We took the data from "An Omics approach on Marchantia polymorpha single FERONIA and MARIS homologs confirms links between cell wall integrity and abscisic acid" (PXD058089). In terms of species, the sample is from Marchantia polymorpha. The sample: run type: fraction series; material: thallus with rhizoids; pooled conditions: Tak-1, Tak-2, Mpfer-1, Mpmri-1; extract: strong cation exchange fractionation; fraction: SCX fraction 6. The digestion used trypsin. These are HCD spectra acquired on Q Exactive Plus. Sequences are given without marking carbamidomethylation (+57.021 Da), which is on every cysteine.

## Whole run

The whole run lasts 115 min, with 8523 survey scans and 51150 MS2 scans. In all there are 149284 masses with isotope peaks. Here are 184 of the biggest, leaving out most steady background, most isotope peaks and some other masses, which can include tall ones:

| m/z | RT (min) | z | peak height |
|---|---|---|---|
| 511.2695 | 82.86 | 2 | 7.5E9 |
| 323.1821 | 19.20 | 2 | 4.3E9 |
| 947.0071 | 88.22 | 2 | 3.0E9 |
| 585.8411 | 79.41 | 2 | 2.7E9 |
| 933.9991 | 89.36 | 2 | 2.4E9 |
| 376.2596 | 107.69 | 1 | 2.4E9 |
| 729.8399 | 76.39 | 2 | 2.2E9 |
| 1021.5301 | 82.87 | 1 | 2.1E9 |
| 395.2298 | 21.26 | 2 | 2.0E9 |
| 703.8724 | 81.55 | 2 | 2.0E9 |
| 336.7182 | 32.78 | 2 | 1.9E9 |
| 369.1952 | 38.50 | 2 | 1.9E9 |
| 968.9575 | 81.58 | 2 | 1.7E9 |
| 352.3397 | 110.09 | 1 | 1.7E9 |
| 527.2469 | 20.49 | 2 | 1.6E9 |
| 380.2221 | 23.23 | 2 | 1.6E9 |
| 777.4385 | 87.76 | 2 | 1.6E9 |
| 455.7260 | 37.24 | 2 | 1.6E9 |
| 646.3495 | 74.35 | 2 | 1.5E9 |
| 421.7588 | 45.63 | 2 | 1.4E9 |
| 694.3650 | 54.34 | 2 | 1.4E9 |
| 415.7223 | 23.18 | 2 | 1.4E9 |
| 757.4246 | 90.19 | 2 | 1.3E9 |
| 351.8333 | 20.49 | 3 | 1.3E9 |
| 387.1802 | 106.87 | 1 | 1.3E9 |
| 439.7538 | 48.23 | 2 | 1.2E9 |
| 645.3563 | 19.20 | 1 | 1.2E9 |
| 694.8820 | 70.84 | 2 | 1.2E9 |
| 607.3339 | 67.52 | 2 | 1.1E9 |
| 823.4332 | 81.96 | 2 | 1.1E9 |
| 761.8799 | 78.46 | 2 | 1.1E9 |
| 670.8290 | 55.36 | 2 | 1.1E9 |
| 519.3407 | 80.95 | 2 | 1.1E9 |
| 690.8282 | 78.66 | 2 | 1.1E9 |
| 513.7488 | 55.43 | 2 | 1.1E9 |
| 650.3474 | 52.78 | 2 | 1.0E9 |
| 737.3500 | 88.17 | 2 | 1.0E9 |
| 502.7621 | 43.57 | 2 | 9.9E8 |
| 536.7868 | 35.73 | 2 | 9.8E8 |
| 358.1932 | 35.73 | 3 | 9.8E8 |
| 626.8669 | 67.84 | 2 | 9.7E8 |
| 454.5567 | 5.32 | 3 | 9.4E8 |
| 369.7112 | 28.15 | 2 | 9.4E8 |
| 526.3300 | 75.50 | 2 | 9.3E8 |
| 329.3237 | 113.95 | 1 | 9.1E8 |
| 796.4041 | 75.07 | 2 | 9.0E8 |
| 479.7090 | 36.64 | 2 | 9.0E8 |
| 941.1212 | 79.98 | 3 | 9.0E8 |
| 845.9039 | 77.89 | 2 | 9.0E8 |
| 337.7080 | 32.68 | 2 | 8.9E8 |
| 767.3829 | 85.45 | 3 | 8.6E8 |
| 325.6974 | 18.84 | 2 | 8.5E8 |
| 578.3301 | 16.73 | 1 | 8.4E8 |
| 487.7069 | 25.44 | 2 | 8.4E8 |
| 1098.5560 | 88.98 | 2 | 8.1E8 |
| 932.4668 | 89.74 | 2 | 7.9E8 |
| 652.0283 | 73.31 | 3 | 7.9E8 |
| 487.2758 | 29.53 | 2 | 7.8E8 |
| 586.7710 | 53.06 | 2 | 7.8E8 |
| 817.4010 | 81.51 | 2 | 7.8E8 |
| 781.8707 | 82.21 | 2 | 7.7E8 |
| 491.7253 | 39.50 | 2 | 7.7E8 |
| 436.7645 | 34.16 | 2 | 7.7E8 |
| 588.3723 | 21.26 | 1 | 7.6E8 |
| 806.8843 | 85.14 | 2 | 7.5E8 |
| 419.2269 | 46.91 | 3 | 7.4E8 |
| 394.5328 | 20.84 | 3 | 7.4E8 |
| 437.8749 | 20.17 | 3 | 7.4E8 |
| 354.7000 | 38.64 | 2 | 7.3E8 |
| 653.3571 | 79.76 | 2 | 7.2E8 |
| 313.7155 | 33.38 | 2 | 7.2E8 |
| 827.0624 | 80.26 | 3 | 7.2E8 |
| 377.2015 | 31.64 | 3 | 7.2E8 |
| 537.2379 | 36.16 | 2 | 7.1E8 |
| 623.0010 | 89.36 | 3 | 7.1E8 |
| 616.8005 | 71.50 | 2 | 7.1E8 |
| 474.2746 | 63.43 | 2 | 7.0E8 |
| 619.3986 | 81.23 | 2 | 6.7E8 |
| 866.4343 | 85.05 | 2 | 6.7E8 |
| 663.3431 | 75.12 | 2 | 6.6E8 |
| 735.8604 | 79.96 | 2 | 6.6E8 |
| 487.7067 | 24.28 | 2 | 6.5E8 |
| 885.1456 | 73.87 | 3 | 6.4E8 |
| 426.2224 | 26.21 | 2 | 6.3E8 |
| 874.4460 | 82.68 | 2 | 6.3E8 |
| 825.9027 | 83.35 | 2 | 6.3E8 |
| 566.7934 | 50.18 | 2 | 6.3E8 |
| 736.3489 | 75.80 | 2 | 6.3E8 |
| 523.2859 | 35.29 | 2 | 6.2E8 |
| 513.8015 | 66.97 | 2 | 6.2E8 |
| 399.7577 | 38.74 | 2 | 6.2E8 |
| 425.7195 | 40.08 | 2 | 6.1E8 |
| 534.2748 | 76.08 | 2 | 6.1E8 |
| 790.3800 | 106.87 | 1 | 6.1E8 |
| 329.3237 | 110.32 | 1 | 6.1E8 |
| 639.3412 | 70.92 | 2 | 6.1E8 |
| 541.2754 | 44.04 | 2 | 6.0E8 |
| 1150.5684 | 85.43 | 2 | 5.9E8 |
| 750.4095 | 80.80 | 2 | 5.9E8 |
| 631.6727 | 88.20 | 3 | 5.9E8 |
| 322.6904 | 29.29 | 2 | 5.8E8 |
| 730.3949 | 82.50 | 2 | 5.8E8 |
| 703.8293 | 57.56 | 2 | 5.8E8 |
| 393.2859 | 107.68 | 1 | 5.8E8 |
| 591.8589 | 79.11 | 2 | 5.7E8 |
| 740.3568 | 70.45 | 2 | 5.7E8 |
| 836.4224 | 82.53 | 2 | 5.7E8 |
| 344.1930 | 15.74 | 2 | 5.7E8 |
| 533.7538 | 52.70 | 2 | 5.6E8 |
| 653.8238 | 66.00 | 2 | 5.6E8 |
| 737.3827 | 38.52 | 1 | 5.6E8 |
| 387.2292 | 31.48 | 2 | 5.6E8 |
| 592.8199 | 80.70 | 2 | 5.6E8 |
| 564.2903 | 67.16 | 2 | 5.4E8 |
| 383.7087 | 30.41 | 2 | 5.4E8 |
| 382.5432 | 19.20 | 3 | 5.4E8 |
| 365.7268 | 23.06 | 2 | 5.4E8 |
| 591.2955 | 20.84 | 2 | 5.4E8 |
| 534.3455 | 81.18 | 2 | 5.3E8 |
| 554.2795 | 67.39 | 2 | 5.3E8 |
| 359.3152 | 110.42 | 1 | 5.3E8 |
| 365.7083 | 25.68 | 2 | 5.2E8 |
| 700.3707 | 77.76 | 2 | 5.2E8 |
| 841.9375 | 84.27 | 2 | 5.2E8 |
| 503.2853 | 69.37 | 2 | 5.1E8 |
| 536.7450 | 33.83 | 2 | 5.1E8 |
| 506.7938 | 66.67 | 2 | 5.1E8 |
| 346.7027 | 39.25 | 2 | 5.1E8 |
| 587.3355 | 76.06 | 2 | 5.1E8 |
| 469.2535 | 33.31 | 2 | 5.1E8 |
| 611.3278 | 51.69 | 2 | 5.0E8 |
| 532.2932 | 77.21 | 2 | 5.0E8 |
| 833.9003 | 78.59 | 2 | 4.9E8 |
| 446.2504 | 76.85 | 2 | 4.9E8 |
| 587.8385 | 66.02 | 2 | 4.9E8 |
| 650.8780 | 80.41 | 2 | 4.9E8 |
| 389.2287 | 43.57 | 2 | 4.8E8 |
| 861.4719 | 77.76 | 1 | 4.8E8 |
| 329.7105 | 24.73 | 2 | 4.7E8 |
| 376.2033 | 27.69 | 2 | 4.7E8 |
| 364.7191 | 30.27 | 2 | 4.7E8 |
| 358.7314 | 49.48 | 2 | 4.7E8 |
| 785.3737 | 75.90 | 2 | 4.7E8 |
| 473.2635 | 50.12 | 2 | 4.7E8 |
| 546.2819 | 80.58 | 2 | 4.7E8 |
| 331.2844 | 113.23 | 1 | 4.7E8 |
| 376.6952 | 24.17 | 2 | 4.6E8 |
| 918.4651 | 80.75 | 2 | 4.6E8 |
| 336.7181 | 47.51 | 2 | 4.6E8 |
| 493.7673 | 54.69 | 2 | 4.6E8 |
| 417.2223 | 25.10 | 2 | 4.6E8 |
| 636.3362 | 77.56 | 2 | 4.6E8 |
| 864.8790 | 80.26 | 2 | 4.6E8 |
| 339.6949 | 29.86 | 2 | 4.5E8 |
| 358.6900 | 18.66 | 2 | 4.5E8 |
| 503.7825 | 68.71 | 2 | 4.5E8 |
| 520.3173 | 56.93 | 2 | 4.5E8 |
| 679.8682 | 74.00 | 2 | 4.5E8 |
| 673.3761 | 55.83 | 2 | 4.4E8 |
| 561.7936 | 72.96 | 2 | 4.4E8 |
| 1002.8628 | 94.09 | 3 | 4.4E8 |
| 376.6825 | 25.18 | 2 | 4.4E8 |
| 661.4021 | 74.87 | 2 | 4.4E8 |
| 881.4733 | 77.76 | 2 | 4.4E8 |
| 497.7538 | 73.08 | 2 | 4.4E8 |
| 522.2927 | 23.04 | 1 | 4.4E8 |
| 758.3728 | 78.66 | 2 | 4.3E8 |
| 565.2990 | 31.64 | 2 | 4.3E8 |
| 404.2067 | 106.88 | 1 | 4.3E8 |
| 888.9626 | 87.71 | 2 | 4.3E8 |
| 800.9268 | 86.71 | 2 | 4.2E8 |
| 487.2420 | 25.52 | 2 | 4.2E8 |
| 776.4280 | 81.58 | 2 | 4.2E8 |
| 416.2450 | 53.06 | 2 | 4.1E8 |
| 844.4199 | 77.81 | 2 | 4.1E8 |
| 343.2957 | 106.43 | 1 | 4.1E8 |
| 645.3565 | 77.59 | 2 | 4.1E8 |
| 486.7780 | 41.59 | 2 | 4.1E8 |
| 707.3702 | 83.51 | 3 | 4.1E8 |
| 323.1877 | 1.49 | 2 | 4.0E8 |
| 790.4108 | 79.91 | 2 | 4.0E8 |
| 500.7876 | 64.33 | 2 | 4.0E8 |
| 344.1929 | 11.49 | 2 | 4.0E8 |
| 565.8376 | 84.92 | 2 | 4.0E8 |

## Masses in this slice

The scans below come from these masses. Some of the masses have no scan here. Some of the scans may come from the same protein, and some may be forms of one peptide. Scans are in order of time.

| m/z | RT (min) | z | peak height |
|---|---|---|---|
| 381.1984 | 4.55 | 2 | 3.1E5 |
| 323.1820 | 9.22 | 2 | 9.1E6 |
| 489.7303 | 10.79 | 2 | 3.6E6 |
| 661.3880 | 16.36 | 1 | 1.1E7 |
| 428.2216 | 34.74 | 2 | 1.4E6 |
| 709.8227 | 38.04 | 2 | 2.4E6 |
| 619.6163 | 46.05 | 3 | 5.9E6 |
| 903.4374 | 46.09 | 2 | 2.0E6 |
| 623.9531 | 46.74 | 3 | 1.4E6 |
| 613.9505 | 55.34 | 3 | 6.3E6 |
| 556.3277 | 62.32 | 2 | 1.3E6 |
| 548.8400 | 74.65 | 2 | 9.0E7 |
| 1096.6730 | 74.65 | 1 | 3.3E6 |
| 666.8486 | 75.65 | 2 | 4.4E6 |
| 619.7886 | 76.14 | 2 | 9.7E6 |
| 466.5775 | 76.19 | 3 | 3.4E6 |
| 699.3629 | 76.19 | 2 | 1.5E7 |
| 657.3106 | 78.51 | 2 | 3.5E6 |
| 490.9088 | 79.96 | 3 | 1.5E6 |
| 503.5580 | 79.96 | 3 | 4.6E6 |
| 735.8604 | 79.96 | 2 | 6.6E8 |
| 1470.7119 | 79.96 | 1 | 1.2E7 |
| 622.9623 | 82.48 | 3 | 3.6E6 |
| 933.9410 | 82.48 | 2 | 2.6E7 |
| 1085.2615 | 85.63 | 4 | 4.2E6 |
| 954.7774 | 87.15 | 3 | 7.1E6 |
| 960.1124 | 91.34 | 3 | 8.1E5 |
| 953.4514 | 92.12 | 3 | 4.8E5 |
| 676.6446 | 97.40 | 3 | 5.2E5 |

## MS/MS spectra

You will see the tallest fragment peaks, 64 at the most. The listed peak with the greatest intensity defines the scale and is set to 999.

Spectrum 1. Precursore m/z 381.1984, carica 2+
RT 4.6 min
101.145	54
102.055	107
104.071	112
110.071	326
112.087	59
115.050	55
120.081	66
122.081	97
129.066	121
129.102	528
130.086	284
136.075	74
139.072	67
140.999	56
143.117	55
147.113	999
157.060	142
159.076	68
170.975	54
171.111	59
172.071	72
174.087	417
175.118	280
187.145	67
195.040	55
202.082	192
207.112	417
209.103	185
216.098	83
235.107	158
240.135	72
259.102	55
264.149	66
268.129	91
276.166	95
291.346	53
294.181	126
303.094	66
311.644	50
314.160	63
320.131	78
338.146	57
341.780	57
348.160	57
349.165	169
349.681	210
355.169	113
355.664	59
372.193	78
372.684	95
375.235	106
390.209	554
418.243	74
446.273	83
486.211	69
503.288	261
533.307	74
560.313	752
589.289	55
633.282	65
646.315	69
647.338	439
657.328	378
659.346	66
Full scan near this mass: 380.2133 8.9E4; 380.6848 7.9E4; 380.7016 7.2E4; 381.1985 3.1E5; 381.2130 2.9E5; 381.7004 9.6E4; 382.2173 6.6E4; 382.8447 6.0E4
Putative IDs:
1. NSGINTR (almost certain)
Peak assignments:
immonium R-NH3 112.087
a(2) 174.087
y(1) 175.118
b(2) 202.082
b(3) 259.102
y(2) 276.166
prec-NH3 2+ 372.684
y(3) 390.209
y(4) 503.288
y(5) 560.313
y(6) 647.338

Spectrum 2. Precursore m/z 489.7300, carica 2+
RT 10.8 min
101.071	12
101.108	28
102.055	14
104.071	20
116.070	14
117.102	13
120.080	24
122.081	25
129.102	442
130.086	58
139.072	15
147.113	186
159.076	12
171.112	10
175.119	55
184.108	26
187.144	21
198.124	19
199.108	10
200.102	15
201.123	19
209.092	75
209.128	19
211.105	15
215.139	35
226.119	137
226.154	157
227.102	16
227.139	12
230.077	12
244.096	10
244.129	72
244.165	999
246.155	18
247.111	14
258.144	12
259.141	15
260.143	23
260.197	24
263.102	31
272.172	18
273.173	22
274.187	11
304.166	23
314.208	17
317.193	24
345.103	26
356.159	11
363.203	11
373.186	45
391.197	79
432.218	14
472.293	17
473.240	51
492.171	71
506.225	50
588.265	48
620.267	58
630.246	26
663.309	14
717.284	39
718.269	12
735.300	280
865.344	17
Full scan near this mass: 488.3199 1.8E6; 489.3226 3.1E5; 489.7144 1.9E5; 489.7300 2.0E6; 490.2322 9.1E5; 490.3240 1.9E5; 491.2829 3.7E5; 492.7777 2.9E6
Putative IDs:
1. DKFDGGDPK (almost certain)
Peak assignments:
immonium K 101.108
immonium F 120.080
y(1)-H2O 129.102
y(1)-NH3 130.086
y(1) 147.113
b(2)-H2O 226.119
y(2)-H2O 226.154
b(2)-NH3 227.102
y(2)-NH3 227.139
internal DGG 230.077
b(2) 244.129
y(2) 244.165
internal FD 263.102
internal DGGD 345.103
a(3) 363.203
b(3)-H2O 373.186
b(3) 391.197
y(8) 2+ 432.218
y(5) 473.240
b(4) 506.225
y(6) 588.265
b(6) 620.267
b(7)-H2O 717.284
b(7)-NH3 718.269
b(7) 735.300

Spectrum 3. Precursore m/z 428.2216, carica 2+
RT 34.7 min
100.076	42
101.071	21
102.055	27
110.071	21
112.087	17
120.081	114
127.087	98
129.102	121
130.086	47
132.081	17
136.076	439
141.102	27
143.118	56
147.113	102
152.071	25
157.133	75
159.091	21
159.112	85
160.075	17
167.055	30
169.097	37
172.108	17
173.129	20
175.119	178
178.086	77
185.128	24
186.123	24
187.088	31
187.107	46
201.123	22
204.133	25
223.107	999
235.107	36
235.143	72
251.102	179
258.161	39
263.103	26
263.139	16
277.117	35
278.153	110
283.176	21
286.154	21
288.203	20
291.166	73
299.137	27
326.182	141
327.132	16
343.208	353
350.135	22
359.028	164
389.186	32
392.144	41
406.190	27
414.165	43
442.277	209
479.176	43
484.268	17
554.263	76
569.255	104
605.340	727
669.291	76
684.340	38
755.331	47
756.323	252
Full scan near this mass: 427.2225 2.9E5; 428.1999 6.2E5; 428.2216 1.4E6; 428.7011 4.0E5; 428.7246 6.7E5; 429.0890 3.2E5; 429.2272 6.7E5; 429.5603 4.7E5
Putative IDs:
1. SYYVPAR (highly likely)
Peak assignments:
immonium R-NH3 112.087
immonium Y 136.076
internal PA-CO 141.102
internal PA 169.097
y(1) 175.119
a(2) 223.107
internal YV-CO 235.143
b(2) 251.102
internal YV 263.139
internal YY-CO 299.137
y(3)-NH3 326.182
internal YY 327.132
y(3) 343.208
b(3) 414.165
y(4) 442.277
y(5) 605.340

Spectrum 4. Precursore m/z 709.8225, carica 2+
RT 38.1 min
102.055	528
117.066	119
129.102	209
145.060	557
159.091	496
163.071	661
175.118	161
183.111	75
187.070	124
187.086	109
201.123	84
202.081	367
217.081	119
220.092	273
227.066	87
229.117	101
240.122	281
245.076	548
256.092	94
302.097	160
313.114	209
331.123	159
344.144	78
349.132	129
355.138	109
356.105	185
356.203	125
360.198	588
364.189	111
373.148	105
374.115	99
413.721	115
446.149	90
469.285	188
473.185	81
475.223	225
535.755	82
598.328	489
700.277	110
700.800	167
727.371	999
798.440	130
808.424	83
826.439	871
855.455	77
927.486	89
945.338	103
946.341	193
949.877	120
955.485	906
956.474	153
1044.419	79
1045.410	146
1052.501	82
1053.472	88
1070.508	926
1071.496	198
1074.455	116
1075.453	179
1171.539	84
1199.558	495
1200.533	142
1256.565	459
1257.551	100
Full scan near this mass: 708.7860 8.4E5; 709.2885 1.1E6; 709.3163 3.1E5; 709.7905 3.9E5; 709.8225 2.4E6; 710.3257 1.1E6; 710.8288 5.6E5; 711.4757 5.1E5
Putative IDs:
1. RAQLEEVEDEGSG (almost certain)
Peak assignments:
immonium E 102.055
y(2)-H2O 145.060
y(2) 163.071
internal EG 187.070
internal EV-CO 201.123
y(3)-H2O 202.081
internal ED-CO 217.081
y(3) 220.092
internal ED-H2O 227.066
internal EV 229.117
internal ED 245.076
internal DEG 302.097
y(4)-H2O 331.123
internal VED 344.144
y(4) 349.132
internal EDE-H2O 356.105
b(3) 356.203
b(6) 2+ 364.189
internal EDE 374.115
b(7) 2+ 413.721
y(5)-H2O 446.149
b(4) 469.285
internal EVED 473.185
b(9) 2+ 535.755
b(5) 598.328
b(6) 727.371
a(7) 798.440
b(7)-H2O 808.424
b(7) 826.439
a(8) 927.486
b(8) 955.485
b(9)-H2O 1052.501
b(9)-NH3 1053.472
b(9) 1070.508
b(10) 1199.558
b(11) 1256.565

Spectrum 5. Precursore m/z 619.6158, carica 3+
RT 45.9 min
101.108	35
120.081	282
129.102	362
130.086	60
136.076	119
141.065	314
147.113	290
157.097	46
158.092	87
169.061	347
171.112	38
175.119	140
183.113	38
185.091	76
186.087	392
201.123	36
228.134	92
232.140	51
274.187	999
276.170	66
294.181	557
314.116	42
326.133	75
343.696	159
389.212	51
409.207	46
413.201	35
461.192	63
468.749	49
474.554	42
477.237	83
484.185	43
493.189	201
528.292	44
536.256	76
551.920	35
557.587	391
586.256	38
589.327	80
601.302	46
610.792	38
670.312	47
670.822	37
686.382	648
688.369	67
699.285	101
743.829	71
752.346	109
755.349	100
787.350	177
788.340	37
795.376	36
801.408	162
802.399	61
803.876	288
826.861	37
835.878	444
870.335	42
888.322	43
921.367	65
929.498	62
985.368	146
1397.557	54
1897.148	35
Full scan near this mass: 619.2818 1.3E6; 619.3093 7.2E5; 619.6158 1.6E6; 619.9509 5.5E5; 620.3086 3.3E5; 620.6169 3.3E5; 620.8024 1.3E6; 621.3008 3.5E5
Putative IDs:
1. ANPSM(+15.99)CSYKDPSLDVR at M+1 (almost certain)
Peak assignments:
immonium K 101.108
immonium Y 136.076
internal PS-CO 157.097
a(2) 158.092
b(2)-NH3 169.061
y(1) 175.119
internal SL-H2O 183.113
internal PS 185.091
b(2) 186.087
internal SL 201.123
y(2) 274.187
y(6) 2+ 343.696
y(3) 389.212
internal DPSL 413.201
y(14) 3+ 557.587
y(5) 589.327
y(11) 2+ 670.312
y(6) 686.382
y(12) 2+ 743.829
y(13)-CH4SO 2+ 755.349
y(13) 2+ 787.350
y(7) 801.408
y(14)-CH4SO 2+ 803.876
y(14) 2+ 835.878
y(8) 929.498

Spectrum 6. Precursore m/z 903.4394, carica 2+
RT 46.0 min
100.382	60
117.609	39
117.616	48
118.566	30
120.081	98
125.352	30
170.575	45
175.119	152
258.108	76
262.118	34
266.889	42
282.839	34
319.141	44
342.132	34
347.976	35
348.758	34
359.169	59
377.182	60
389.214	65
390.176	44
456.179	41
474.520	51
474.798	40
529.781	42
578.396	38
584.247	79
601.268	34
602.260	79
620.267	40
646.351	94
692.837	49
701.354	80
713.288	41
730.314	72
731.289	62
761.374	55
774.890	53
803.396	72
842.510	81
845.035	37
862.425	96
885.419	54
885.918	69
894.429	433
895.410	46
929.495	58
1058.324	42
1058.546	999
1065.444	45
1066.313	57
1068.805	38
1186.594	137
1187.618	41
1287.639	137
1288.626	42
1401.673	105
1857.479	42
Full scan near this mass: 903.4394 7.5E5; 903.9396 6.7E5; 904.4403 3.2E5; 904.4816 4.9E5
Putative IDs:
1. EAGFNTQPVTDKEVDR (almost certain)
Peak assignments:
immonium F 120.081
y(1) 175.119
b(3) 258.108
internal FN 262.118
internal GFN 319.141
y(3) 389.214
internal AGFN 390.176
y(9) 2+ 529.781
b(6)-H2O 602.260
b(6) 620.267
y(5) 646.351
y(12)-NH3 2+ 692.837
y(12) 2+ 701.354
b(7)-H2O 730.314
b(7)-NH3 731.289
y(6) 761.374
y(13) 2+ 774.890
y(14) 2+ 803.396
y(7) 862.425
prec-H2O 2+ 894.429
y(9) 1058.546
y(10) 1186.594
y(11) 1287.639
b(12) 1288.626
y(12) 1401.673

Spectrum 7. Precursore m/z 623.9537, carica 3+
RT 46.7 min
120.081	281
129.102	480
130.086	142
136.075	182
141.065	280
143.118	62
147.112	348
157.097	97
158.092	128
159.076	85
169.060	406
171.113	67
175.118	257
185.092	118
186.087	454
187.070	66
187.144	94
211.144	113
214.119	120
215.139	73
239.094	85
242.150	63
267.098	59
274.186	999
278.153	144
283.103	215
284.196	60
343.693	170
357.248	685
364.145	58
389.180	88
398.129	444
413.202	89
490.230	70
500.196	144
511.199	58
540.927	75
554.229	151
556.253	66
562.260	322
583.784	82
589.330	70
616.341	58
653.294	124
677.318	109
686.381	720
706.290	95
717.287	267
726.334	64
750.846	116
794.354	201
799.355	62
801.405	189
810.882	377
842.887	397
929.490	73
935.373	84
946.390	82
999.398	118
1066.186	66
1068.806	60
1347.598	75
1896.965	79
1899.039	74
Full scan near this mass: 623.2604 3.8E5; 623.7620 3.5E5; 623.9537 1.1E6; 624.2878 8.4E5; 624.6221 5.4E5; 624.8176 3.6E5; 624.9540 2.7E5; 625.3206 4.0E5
Putative IDs:
1. ANPSM(+15.99)CTYKDPSLDVR (almost certain)
Peak assignments:
immonium Y 136.075
a(2) 158.092
b(2)-NH3 169.060
y(1) 175.118
b(2) 186.087
y(2) 274.186
y(6) 2+ 343.693
internal DPSL 413.202
y(14) 3+ 562.260
y(5) 589.330
y(11) 2+ 677.318
y(6) 686.381
y(12) 2+ 750.846
y(13) 2+ 794.354
y(7) 801.405
y(14)-CH4SO 2+ 810.882
y(14) 2+ 842.887
y(8) 929.490

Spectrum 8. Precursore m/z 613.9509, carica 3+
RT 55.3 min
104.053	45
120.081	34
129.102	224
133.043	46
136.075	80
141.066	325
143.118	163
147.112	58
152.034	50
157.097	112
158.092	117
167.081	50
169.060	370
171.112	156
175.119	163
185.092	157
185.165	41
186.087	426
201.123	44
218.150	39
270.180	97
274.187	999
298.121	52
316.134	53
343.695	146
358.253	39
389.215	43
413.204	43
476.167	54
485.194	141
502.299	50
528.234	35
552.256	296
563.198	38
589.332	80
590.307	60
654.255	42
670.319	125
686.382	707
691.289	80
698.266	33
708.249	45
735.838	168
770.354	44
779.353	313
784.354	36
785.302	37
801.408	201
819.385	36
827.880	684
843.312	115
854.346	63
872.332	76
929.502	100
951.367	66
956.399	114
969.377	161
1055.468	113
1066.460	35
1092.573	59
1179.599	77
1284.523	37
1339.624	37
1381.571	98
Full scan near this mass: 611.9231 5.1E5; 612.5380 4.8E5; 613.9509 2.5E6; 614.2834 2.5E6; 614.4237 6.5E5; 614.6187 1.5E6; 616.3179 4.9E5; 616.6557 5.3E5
Putative IDs:
1. ANPSMCSYKDPSLDVR (almost certain)
Peak assignments:
immonium M 104.053
immonium C(cam) 133.043
immonium Y 136.075
internal PS-CO 157.097
a(2) 158.092
internal PS-H2O 167.081
b(2)-NH3 169.060
y(1) 175.119
internal PS 185.092
b(2) 186.087
internal SL 201.123
y(2) 274.187
internal PSM-H2O 298.121
internal PSM 316.134
y(6) 2+ 343.695
y(3) 389.215
internal DPSL 413.204
y(4) 502.299
y(14) 3+ 552.256
internal PSMCS 563.198
y(5) 589.332
y(10) 2+ 590.307
y(11) 2+ 670.319
y(6) 686.382
y(12) 2+ 735.838
y(13)-H2O 2+ 770.354
y(13) 2+ 779.353
y(7) 801.408
y(14) 2+ 827.880
y(8) 929.502
y(9) 1092.573
y(10) 1179.599
y(11) 1339.624

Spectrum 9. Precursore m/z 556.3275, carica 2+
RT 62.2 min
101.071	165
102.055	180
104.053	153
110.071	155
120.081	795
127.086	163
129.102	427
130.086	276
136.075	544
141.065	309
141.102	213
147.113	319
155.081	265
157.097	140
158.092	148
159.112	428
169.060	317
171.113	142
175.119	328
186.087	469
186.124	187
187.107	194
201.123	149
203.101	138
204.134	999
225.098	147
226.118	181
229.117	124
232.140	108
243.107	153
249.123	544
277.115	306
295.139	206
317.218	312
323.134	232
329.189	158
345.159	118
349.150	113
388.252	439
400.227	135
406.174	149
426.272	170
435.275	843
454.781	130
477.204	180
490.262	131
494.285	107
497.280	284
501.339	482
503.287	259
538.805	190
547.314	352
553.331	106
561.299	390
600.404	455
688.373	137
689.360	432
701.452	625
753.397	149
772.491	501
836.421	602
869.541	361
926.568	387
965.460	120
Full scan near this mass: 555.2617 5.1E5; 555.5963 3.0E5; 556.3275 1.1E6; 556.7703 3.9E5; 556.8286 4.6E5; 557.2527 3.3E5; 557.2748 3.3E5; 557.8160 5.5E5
Putative IDs:
1. ANGPATVLAIGK (almost certain)
Peak assignments:
internal GP-CO 127.086
y(1)-H2O 129.102
y(1)-NH3 130.086
y(1) 147.113
internal GP 155.081
a(2) 158.092
b(2)-NH3 169.060
internal IG 171.113
b(2) 186.087
y(2)-H2O 186.124
y(2)-NH3 187.107
internal TV 201.123
y(2) 204.134
b(3)-H2O 225.098
internal GPA 226.118
b(3) 243.107
y(3) 317.218
b(4)-NH3 323.134
y(4) 388.252
y(9)-H2O 2+ 426.272
y(9) 2+ 435.275
y(10)-H2O 2+ 454.781
y(5) 501.339
prec-H2O 2+ 547.314
internal PATVLA 553.331
y(6) 600.404
y(7) 701.452
y(8) 772.491
y(9) 869.541
y(10) 926.568
Likely also present: FEFQAEVSR [z=2] - y(1) 175.119, y(4) 490.262, y(5) 561.299, y(6) 689.360, y(7) 836.421, y(8) 965.460

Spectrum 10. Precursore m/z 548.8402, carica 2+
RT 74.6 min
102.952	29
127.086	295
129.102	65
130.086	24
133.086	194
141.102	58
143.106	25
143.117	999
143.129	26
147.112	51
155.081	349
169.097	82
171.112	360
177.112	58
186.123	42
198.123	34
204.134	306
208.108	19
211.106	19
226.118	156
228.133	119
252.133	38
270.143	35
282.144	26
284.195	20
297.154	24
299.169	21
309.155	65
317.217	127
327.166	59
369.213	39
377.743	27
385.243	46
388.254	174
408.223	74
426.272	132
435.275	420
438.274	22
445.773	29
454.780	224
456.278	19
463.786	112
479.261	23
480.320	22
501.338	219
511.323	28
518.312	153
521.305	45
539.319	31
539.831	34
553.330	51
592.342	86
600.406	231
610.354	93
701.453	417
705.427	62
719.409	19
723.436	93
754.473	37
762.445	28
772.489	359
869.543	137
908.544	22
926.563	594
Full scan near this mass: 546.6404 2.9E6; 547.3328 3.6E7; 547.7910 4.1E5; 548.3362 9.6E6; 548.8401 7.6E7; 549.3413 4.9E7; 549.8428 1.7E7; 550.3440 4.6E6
Putative IDs:
1. AVGPATVLAIGK (almost certain)
Peak assignments:
internal GP-CO 127.086
y(1)-H2O 129.102
y(1)-NH3 130.086
internal PA-CO 141.102
a(2) 143.117
y(1) 147.112
internal GP 155.081
internal PA 169.097
b(2) 171.112
y(2)-H2O 186.123
y(2) 204.134
internal GPA 226.118
b(3) 228.133
internal PAT-H2O 252.133
internal PAT 270.143
internal VLA 284.195
y(3) 317.217
internal GPAT 327.166
internal PATV 369.213
y(8)-H2O 2+ 377.743
internal ATVL 385.243
y(4) 388.254
y(9)-H2O 2+ 426.272
y(9) 2+ 435.275
y(10)-H2O 2+ 454.780
y(10) 2+ 463.786
b(6)-H2O 479.261
y(5) 501.338
prec-H2O 2+ 539.831
internal PATVLA 553.330
y(6) 600.406
y(7) 701.453
y(8)-H2O 754.473
b(9)-H2O 762.445
y(8) 772.489
y(9) 869.543
y(10)-H2O 908.544
y(10) 926.563

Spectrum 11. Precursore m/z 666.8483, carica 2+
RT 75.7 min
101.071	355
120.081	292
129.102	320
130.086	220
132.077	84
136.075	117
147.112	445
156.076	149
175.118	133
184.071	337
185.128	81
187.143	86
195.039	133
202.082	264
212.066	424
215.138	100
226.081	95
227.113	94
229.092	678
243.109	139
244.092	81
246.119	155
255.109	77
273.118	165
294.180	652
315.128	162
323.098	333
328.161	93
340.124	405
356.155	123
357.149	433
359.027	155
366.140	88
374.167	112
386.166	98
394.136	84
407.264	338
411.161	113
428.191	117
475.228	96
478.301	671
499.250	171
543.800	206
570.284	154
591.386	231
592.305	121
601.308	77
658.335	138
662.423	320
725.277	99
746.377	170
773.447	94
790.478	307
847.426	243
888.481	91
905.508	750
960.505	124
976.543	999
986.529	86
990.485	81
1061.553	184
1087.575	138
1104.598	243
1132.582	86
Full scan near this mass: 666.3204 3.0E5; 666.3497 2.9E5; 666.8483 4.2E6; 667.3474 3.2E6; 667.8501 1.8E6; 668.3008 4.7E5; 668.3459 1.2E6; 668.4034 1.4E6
Putative IDs:
1. NNQADQAIALFK (almost certain)
Peak assignments:
immonium Q 101.071
immonium F 120.081
y(1)-H2O 129.102
y(1)-NH3 130.086
y(1) 147.112
internal AI 185.128
b(2)-NH3 212.066
b(2) 229.092
internal NQ 243.109
internal DQ 244.092
y(2) 294.180
internal QAD 315.128
b(3)-NH3 340.124
b(3) 357.149
internal ADQA 386.166
y(3) 407.264
b(4)-NH3 411.161
b(4) 428.191
y(4) 478.301
y(10)-H2O 2+ 543.800
y(5) 591.386
y(11)-NH3 2+ 601.308
prec-NH3 2+ 658.335
y(6) 662.423
b(7)-NH3 725.277
y(7)-NH3 773.447
y(7) 790.478
y(8)-NH3 888.481
y(8) 905.508
y(9) 976.543
y(10)-NH3 1087.575
y(10) 1104.598

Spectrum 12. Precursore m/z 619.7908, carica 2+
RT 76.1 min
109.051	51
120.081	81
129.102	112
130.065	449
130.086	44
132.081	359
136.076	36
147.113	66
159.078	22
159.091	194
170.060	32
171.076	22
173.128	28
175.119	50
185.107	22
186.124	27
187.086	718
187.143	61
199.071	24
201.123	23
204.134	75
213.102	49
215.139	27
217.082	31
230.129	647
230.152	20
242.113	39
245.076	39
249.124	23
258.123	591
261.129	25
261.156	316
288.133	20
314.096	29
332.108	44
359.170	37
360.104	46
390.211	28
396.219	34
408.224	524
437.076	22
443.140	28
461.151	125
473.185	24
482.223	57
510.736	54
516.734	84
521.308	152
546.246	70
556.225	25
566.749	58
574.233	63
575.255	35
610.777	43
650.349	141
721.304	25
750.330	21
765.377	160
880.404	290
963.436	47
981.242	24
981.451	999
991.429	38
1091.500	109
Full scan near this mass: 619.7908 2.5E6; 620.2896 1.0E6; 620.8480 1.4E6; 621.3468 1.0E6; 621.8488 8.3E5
Putative IDs:
1. AWTDDEIFGGK (almost certain)
Peak assignments:
immonium F 120.081
y(1)-H2O 129.102
y(1)-NH3 130.086
y(1) 147.113
immonium W 159.091
y(2)-H2O 186.124
internal TD-H2O 199.071
y(2) 204.134
internal TD 217.082
a(2) 230.129
internal DE 245.076
b(2) 258.123
y(3) 261.156
internal WT 288.133
internal TDD-H2O 314.096
internal TDD 332.108
b(3) 359.170
internal DDE 360.104
y(4)-H2O 390.211
y(4) 408.224
internal TDDE 461.151
internal DDEI 473.185
y(9)-H2O 2+ 482.223
y(5) 521.308
prec-H2O 2+ 610.777
y(6) 650.349
y(7) 765.377
y(8) 880.404
y(9)-H2O 963.436
y(9) 981.451

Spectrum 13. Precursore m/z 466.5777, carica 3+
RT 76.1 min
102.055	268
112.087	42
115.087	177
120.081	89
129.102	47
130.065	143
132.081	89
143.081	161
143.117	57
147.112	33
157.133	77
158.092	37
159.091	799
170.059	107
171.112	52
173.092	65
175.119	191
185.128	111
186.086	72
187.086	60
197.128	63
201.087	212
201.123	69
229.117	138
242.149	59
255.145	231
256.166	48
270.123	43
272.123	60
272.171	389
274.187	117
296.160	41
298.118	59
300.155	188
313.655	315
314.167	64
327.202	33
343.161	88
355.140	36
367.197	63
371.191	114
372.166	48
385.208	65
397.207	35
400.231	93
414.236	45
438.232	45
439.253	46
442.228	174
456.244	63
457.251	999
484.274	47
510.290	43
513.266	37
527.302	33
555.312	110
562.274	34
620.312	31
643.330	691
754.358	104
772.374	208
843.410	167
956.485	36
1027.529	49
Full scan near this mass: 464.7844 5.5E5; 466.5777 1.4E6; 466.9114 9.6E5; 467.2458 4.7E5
Putative IDs:
1. AAVEALAEWGQPR (almost certain)
Peak assignments:
immonium E 102.055
immonium R-NH3 112.087
a(2) 115.087
b(2) 143.081
internal AV-CO 143.117
internal AL-CO 157.133
y(1)-NH3 158.092
immonium W 159.091
internal AV 171.112
internal EA-CO 173.092
y(1) 175.119
internal AL 185.128
internal GQ 186.086
internal EA 201.087
internal VE-CO 201.123
internal VE 229.117
b(3) 242.149
y(2)-NH3 255.145
internal ALA 256.166
y(2) 272.171
internal AVE 300.155
y(5)-NH3 2+ 313.655
b(4) 371.191
internal WGQ 372.166
internal EALA 385.208
y(3) 400.231
a(5) 414.236
b(5) 442.228
y(4) 457.251
b(6) 555.312
y(5) 643.330
y(6)-H2O 754.358
y(6) 772.374
y(7) 843.410
y(8) 956.485
y(9) 1027.529

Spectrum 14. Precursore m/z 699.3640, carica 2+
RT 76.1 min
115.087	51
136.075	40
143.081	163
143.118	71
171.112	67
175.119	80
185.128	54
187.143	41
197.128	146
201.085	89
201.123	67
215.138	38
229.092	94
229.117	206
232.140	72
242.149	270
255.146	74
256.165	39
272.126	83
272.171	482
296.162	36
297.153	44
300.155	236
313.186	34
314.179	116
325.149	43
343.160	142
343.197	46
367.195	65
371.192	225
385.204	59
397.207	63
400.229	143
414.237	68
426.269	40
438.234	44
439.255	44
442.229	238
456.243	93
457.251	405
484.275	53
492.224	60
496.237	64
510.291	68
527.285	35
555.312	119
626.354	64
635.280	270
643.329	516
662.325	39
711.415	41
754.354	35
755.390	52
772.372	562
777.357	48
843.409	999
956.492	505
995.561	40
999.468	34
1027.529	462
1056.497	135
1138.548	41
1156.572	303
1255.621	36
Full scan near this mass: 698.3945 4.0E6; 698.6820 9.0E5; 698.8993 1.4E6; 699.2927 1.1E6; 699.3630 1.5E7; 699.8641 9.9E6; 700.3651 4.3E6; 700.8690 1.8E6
The same neutral mass as scan 13, in a different charge state and at about the same time. Recurring here: scan 13's y(2), y(3), y(4), y(5), y(6), y(7), y(8) and y(9).
Putative IDs:
1. AAVEALAEWGQPR (almost certain)
Peak assignments:
a(2) 115.087
b(2) 143.081
internal AV-CO 143.118
internal AV 171.112
y(1) 175.119
internal AL 185.128
internal EA 201.085
internal VE-CO 201.123
internal VE 229.117
b(3) 242.149
y(2)-NH3 255.146
internal ALA 256.165
y(2) 272.171
internal AVE 300.155
a(4) 343.197
b(4) 371.192
y(3) 400.229
a(5) 414.237
b(5) 442.229
y(4) 457.251
b(6) 555.312
b(7) 626.354
y(5) 643.329
y(6)-H2O 754.354
b(8) 755.390
y(6) 772.372
y(7) 843.409
y(8) 956.492
y(9) 1027.529
y(10) 1156.572

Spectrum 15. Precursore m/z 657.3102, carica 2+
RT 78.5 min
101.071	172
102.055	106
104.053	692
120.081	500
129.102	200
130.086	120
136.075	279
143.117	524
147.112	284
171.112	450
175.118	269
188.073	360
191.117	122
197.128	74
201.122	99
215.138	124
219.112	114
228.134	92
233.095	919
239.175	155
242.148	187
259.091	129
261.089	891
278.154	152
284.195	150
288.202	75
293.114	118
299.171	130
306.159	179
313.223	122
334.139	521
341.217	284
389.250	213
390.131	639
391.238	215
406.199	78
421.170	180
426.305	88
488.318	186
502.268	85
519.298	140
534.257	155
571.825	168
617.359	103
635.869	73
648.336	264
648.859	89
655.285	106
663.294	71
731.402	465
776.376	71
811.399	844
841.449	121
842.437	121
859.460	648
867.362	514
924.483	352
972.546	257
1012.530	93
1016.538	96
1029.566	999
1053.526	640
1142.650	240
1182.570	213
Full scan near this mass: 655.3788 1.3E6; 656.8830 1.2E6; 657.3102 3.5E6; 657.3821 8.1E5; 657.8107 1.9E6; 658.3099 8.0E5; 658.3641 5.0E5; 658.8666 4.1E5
Putative IDs:
1. MEEIYEQLMK (almost certain)
Peak assignments:
immonium Q 101.071
immonium E 102.055
immonium M 104.053
y(1)-H2O 129.102
y(1)-NH3 130.086
immonium Y 136.075
y(1) 147.112
a(2) 233.095
b(2) 261.089
y(2) 278.154
b(3) 390.131
y(3) 391.238
y(6) 2+ 406.199
internal YEQ 421.170
y(4)-NH3 502.268
y(4) 519.298
internal IYEQ 534.257
y(5) 648.336
y(6) 811.399
y(7) 924.483
y(8) 1053.526
y(9) 1182.570

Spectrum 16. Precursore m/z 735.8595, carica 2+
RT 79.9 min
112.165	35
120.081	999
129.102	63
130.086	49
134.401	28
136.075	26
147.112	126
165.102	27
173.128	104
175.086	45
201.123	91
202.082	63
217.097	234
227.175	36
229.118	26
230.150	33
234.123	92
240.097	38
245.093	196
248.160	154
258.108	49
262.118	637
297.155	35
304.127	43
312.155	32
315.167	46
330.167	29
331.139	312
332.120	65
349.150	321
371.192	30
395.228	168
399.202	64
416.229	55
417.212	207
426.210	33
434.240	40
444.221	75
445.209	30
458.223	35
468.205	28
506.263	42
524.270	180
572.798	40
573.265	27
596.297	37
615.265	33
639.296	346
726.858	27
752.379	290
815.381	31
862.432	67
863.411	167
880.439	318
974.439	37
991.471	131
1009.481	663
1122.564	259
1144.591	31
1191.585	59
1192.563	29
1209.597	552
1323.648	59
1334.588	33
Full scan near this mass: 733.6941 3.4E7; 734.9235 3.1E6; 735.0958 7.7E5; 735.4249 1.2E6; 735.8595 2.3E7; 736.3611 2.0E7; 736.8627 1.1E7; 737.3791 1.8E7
Putative IDs:
1. FNSLEQIDEFTK (almost certain)
Peak assignments:
immonium F 120.081
y(1)-H2O 129.102
y(1)-NH3 130.086
y(1) 147.112
internal SL-CO 173.128
internal SL 201.123
internal NS 202.082
internal ID 229.118
y(2)-H2O 230.150
a(2) 234.123
internal EQ-H2O 240.097
b(2)-NH3 245.093
y(2) 248.160
internal EQ 258.108
b(2) 262.118
internal NSL-H2O 297.155
internal SLE-H2O 312.155
internal NSL 315.167
internal SLE 330.167
b(3)-H2O 331.139
b(3)-NH3 332.120
b(3) 349.150
internal LEQ 371.192
y(3) 395.228
b(4)-H2O 444.221
b(4)-NH3 445.209
internal SLEQ 458.223
y(4)-H2O 506.263
y(4) 524.270
b(5)-H2O 573.265
y(10)-H2O 2+ 596.297
y(5) 639.296
prec-H2O 2+ 726.858
y(6) 752.379
y(7)-H2O 862.432
y(7)-NH3 863.411
y(7) 880.439
y(8)-H2O 991.471
y(8) 1009.481
y(9) 1122.564
y(10)-H2O 1191.585
y(10)-NH3 1192.563
y(10) 1209.597
y(11) 1323.648

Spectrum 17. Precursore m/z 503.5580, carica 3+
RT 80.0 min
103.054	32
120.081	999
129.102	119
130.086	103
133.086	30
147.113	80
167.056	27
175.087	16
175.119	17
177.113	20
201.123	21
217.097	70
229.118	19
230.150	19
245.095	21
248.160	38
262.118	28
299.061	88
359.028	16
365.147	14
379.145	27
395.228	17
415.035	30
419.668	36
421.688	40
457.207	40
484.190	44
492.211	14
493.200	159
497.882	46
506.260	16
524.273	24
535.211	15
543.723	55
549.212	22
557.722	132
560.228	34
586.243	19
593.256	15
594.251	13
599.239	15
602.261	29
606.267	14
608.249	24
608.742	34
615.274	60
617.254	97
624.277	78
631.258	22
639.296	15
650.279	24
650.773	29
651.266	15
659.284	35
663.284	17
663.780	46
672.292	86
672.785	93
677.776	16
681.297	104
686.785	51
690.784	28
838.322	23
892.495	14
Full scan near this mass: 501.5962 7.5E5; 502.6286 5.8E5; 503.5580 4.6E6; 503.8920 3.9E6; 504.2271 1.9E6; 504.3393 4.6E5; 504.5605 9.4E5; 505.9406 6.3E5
Against scan 16, the neutral mass is about 37.95 Da heavier. Shared peaks include scan 16's b(2), y(1), y(2), y(3), y(4) and y(5).
Putative IDs:
1. FNSLEQIDEFTK with a calcium ion in place of two protons (+37.947 Da) (unlocalised) (highly likely)
Peak assignments:
immonium F 120.081
y(1)-H2O 129.102
y(1)-NH3 130.086
y(1) 147.113
internal SL 201.123
internal ID 229.118
y(2)-H2O 230.150
b(2)-NH3 245.095
y(2) 248.160
b(2) 262.118
y(3) 395.228
prec-NH3 3+ 497.882
y(4)-H2O 506.260
y(4) 524.273
y(10)-H2O 2+ 615.274
y(10) 2+ 624.277
y(5) 639.296
y(11)-H2O 2+ 672.292
y(11)-NH3 2+ 672.785
y(11) 2+ 681.297

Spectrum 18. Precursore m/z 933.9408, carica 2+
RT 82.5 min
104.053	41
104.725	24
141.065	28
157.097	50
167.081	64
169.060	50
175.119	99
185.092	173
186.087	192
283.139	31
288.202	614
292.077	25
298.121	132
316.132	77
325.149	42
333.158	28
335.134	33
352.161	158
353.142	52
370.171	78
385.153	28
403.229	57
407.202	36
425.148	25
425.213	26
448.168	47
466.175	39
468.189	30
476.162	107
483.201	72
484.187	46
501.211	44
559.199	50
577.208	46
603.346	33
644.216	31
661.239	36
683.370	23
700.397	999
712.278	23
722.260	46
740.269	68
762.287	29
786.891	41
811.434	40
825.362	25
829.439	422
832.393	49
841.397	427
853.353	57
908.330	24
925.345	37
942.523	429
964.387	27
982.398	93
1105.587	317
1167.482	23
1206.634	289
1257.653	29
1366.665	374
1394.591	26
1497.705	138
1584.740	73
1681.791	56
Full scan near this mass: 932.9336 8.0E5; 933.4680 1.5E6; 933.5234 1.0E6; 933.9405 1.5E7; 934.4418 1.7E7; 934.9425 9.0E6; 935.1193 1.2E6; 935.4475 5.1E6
Putative IDs:
1. ANPSMCTYLEPSLDIR (almost certain)
Peak assignments:
immonium M 104.053
internal PS-CO 157.097
internal PS-H2O 167.081
b(2)-NH3 169.060
y(1) 175.119
internal PS 185.092
b(2) 186.087
b(3) 283.139
y(2) 288.202
internal MC 292.077
internal PSM-H2O 298.121
internal PSM 316.132
b(4)-H2O 352.161
b(4)-NH3 353.142
b(4) 370.171
y(3) 403.229
internal CTY 425.148
internal PSMC 476.162
b(5)-H2O 483.201
b(5)-NH3 484.187
b(5) 501.211
internal PSMCT 577.208
y(5) 603.346
b(6)-NH3 644.216
b(6) 661.239
y(6)-NH3 683.370
y(6) 700.397
internal PSMCTY 740.269
b(7) 762.287
y(7)-H2O 811.434
y(7) 829.439
y(14)-H2O 2+ 832.393
y(14) 2+ 841.397
b(8)-NH3 908.330
b(8) 925.345
y(8) 942.523
y(9) 1105.587
b(10) 1167.482
y(10) 1206.634
y(11) 1366.665
y(12) 1497.705
y(13) 1584.740
y(14) 1681.791

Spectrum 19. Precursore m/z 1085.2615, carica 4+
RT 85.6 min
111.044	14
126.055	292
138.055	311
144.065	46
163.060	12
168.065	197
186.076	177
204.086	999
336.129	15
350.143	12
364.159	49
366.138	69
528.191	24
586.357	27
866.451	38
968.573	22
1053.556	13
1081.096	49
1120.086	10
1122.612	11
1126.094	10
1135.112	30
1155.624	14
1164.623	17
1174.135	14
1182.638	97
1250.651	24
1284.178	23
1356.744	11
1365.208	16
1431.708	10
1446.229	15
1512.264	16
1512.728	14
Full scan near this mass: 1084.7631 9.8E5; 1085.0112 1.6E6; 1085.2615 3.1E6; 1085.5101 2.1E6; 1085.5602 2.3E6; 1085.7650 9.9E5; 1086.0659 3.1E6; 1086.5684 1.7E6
Putative IDs: unknown

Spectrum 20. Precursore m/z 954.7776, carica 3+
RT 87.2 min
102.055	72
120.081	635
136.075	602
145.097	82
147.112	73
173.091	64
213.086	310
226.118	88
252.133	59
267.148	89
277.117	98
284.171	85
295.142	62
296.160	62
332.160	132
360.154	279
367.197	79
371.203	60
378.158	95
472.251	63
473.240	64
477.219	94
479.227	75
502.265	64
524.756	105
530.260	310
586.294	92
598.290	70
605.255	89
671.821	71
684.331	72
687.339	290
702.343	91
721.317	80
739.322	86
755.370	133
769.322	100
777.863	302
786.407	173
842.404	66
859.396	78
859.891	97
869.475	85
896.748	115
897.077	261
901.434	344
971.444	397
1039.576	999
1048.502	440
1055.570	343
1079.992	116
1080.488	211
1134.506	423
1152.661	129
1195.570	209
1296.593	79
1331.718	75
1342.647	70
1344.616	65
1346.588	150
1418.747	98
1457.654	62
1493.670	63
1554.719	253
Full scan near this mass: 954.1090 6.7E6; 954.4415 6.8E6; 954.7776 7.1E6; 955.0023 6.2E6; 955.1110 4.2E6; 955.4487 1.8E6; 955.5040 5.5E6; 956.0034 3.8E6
Putative IDs:
1. ATPPTAYPQSEYPDFFFDVTNTSHK at M+2 (almost certain)
Peak assignments:
immonium E 102.055
immonium F 120.081
immonium Y 136.075
a(2) 145.097
y(1) 147.112
b(2) 173.091
internal PD 213.086
internal PQ 226.118
b(3)-H2O 252.133
y(2)-NH3 267.148
y(2) 284.171
internal FF 295.142
internal TPP 296.160
internal AYP 332.160
internal PDF 360.154
b(4) 367.197
y(3) 371.203
y(4) 472.251
y(9) 2+ 524.756
internal PPTAY 530.260
y(5) 586.294
y(10) 2+ 598.290
internal PQSEY 605.255
y(11) 2+ 671.821
b(7)-H2O 684.331
y(6) 687.339
b(7) 702.343
internal PDFFFD 769.322
y(13) 2+ 777.863
y(7) 786.407
y(14) 2+ 859.396
y(14) 2+ isotope 859.891
y(23) 3+ 896.748
y(23) 3+ isotope 897.077
y(8) 901.434
y(9) 1048.502
y(18) 2+ 1079.992
y(18) 2+ isotope 1080.488
y(10) 1195.570
y(11) 1342.647
y(23) 2+ 1344.616
y(12) 1457.654
y(13) 1554.719

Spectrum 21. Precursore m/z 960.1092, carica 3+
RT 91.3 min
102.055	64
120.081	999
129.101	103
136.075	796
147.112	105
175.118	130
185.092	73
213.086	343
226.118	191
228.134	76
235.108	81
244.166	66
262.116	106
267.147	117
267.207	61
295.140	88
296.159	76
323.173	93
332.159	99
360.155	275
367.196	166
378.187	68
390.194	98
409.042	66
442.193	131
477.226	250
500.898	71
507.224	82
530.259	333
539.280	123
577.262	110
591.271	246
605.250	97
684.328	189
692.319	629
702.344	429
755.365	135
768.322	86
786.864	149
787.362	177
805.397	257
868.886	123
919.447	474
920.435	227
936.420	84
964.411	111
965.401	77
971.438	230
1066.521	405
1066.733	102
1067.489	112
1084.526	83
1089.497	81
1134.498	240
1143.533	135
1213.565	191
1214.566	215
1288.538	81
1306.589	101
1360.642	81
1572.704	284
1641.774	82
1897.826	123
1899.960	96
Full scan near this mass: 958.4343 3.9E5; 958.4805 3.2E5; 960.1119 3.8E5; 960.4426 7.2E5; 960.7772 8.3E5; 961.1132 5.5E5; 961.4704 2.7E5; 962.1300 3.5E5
Putative IDs:
1. ATPPTAYPQSEYPDFFFNITNSNEK (almost certain)
Peak assignments:
immonium E 102.055
immonium F 120.081
y(1)-H2O 129.101
immonium Y 136.075
y(1) 147.112
internal PD-CO 185.092
internal PD 213.086
internal PQ 226.118
internal NI 228.134
internal AY 235.108
internal FN 262.116
internal FF-CO 267.147
internal FF 295.140
internal TPP 296.159
internal AYP 332.159
internal PDF 360.155
b(4) 367.196
y(3) 390.194
internal PQSE 442.193
y(4) 477.226
internal PDFF 507.224
internal PPTAY 530.259
b(6) 539.280
y(5) 591.271
internal PQSEY 605.250
b(7)-H2O 684.328
y(6) 692.319
b(7) 702.344
y(13) 2+ 786.864
y(13) 2+ isotope 787.362
y(7) 805.397
y(8) 919.447
y(9) 1066.521
b(11) 1143.533
y(10) 1213.565
y(10) isotope 1214.566
b(12) 1306.589
y(11) 1360.642
y(13) 1572.704

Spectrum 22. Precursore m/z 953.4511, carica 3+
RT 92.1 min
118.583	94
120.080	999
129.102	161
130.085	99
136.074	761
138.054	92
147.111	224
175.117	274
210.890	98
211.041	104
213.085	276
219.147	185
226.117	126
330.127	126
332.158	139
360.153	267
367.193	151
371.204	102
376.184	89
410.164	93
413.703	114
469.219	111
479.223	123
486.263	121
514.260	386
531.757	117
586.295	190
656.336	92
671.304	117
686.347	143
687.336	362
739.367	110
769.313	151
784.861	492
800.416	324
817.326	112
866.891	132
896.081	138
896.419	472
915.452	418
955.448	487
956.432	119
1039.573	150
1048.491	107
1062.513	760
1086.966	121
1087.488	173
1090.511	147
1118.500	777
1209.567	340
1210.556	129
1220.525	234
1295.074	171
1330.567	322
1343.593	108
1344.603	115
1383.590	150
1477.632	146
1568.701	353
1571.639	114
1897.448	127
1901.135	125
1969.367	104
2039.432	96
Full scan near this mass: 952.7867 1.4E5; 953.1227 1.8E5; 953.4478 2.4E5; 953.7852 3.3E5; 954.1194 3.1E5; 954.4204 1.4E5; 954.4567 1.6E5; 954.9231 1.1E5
Putative IDs:
1. ATPPTAFPQSEYPDFFFDITNTSHK (highly likely)
Peak assignments:
immonium F 120.080
y(1)-H2O 129.102
y(1)-NH3 130.085
immonium Y 136.074
y(1) 147.111
internal PDF 360.153
b(4) 367.193
y(3) 371.204
internal FDI 376.184
internal DFF 410.164
internal PPTAF 514.260
y(9) 2+ 531.757
y(5) 586.295
b(7) 686.347
y(6) 687.336
internal PDFFFD 769.313
y(13) 2+ 784.861
y(7) 800.416
y(23) 3+ 896.081
y(8) 915.452
y(9) 1062.513
y(18) 2+ 1086.966
y(10) 1209.567
y(22) 2+ 1295.074
y(23) 2+ 1343.593
y(13) 1568.701

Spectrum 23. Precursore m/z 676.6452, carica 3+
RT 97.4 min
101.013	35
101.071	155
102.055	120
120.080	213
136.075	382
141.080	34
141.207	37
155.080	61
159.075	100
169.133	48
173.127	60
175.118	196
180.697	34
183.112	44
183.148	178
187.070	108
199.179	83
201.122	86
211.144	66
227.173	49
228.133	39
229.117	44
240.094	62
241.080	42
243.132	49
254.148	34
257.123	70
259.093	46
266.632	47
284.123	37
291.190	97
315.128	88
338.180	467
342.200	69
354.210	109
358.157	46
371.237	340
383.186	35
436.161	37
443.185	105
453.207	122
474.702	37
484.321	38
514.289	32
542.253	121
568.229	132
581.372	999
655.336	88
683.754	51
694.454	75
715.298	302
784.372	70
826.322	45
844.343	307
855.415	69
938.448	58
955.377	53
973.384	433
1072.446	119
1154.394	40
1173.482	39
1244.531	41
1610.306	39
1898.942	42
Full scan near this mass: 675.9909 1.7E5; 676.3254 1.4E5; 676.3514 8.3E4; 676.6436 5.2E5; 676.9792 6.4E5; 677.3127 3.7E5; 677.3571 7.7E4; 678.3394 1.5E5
Putative IDs:
1. DAQQVLEATVEEFDDYR (almost certain)
Peak assignments:
immonium Q 101.071
immonium E 102.055
immonium F 120.080
immonium Y 136.075
a(2) 159.075
internal TV-CO 173.127
y(1) 175.118
internal TV-H2O 183.112
b(2) 187.070
internal TV 201.122
internal QV 228.133
internal VE 229.117
internal EE-H2O 241.080
internal LE 243.132
internal QQ 257.123
internal EE 259.093
b(3) 315.128
y(2) 338.180
internal VLE 342.200
y(5) 2+ 358.157
b(4) 443.185
y(3) 453.207
b(5) 542.253
y(4) 568.229
b(6) 655.336
y(5) 715.298
b(7) 784.372
y(6)-H2O 826.322
y(6) 844.343
b(8) 855.415
b(9)-H2O 938.448
y(7)-H2O 955.377
y(7) 973.384
y(8) 1072.446
y(10) 1244.531

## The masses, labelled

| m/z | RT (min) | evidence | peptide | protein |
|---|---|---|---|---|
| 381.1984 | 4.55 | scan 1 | NSGINTR | Chalcone synthase (A0A176VJT9) |
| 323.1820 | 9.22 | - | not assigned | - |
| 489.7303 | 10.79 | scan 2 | DKFDGGDPK | Pentacotripeptide-repeat region of PRORP domain-containing protein (A0A176VYQ6) |
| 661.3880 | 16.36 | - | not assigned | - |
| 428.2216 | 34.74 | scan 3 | SYYVPAR | Pentacotripeptide-repeat region of PRORP domain-containing protein (A0A176VYQ6) |
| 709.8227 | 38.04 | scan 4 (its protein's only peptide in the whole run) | RAQLEEVEDEGSG | Uncharacterized protein (A0A2R6XFE3) (rests on one peptide) |
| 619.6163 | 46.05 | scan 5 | ANPSM(+15.99)CSYKDPSLDVR at M+1 | a variant or close relative of Chalcone synthase (A0A176VJT9) |
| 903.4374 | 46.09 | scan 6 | EAGFNTQPVTDKEVDR | Pentacotripeptide-repeat region of PRORP domain-containing protein (A0A176VYQ6) |
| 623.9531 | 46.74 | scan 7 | ANPSM(+15.99)CTYKDPSLDVR | a variant or close relative of Chalcone synthase (A0A176VJT9) |
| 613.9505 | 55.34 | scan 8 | ANPSMCSYKDPSLDVR | a variant or close relative of Chalcone synthase (A0A176VJT9) |
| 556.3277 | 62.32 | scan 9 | ANGPATVLAIGK | a variant or close relative of Chalcone synthase (A0A176VJT9) |
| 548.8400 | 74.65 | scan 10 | AVGPATVLAIGK | a variant or close relative of Chalcone synthase (A0A176VJT9) |
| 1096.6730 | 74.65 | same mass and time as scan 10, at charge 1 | AVGPATVLAIGK | a variant or close relative of Chalcone synthase (A0A176VJT9) |
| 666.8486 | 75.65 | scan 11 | NNQADQAIALFK | Pentacotripeptide-repeat region of PRORP domain-containing protein (A0A176VYQ6) |
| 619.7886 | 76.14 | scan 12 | AWTDDEIFGGK | Pentacotripeptide-repeat region of PRORP domain-containing protein (A0A176VYQ6) |
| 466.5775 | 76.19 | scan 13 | AAVEALAEWGQPR | a variant or close relative of Chalcone synthase (A0A176VJT9) |
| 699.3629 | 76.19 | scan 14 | AAVEALAEWGQPR | a variant or close relative of Chalcone synthase (A0A176VJT9) |
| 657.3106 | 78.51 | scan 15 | MEEIYEQLMK | Pentacotripeptide-repeat region of PRORP domain-containing protein (A0A176VYQ6) |
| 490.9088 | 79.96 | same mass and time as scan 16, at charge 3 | FNSLEQIDEFTK | psbE |
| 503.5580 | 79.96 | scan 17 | FNSLEQIDEFTK with a calcium ion in place of two protons (+37.947 Da) (unlocalised) | psbE |
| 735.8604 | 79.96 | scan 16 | FNSLEQIDEFTK | psbE |
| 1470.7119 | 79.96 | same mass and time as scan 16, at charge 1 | FNSLEQIDEFTK | psbE |
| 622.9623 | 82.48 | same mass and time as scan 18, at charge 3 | ANPSMCTYLEPSLDIR | Chalcone synthase (A0A176VJT9) |
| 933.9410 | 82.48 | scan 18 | ANPSMCTYLEPSLDIR | Chalcone synthase (A0A176VJT9) |
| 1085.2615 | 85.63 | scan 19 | not assigned | - |
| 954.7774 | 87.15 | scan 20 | ATPPTAYPQSEYPDFFFDVTNTSHK at M+2 | a variant or close relative of Chalcone synthase (A0A176VJT9) |
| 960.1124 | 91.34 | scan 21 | ATPPTAYPQSEYPDFFFNITNSNEK | a variant or close relative of Chalcone synthase (A0A176VJT9) |
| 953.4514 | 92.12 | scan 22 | ATPPTAFPQSEYPDFFFDITNTSHK | a variant or close relative of Chalcone synthase (A0A176VJT9) |
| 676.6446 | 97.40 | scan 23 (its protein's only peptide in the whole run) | DAQQVLEATVEEFDDYR | MED4 (rests on one peptide) |

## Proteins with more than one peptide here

- Scans 1, 5, 7, 8, 9, 10, 13, 14, 18, 20, 21 and 22: 10 peptides of Chalcone synthase (AXG93_3833s1060, A0A176VJT9) or of its close relatives.
- Scans 2, 3, 6, 11, 12 and 15: 6 peptides of Pentacotripeptide-repeat region of PRORP domain-containing protein (AXG93_4102s1040, A0A176VYQ6). These scans cover residues 98-104, 187-195, 242-253, 318-327 and 540-566 of its 568 residues.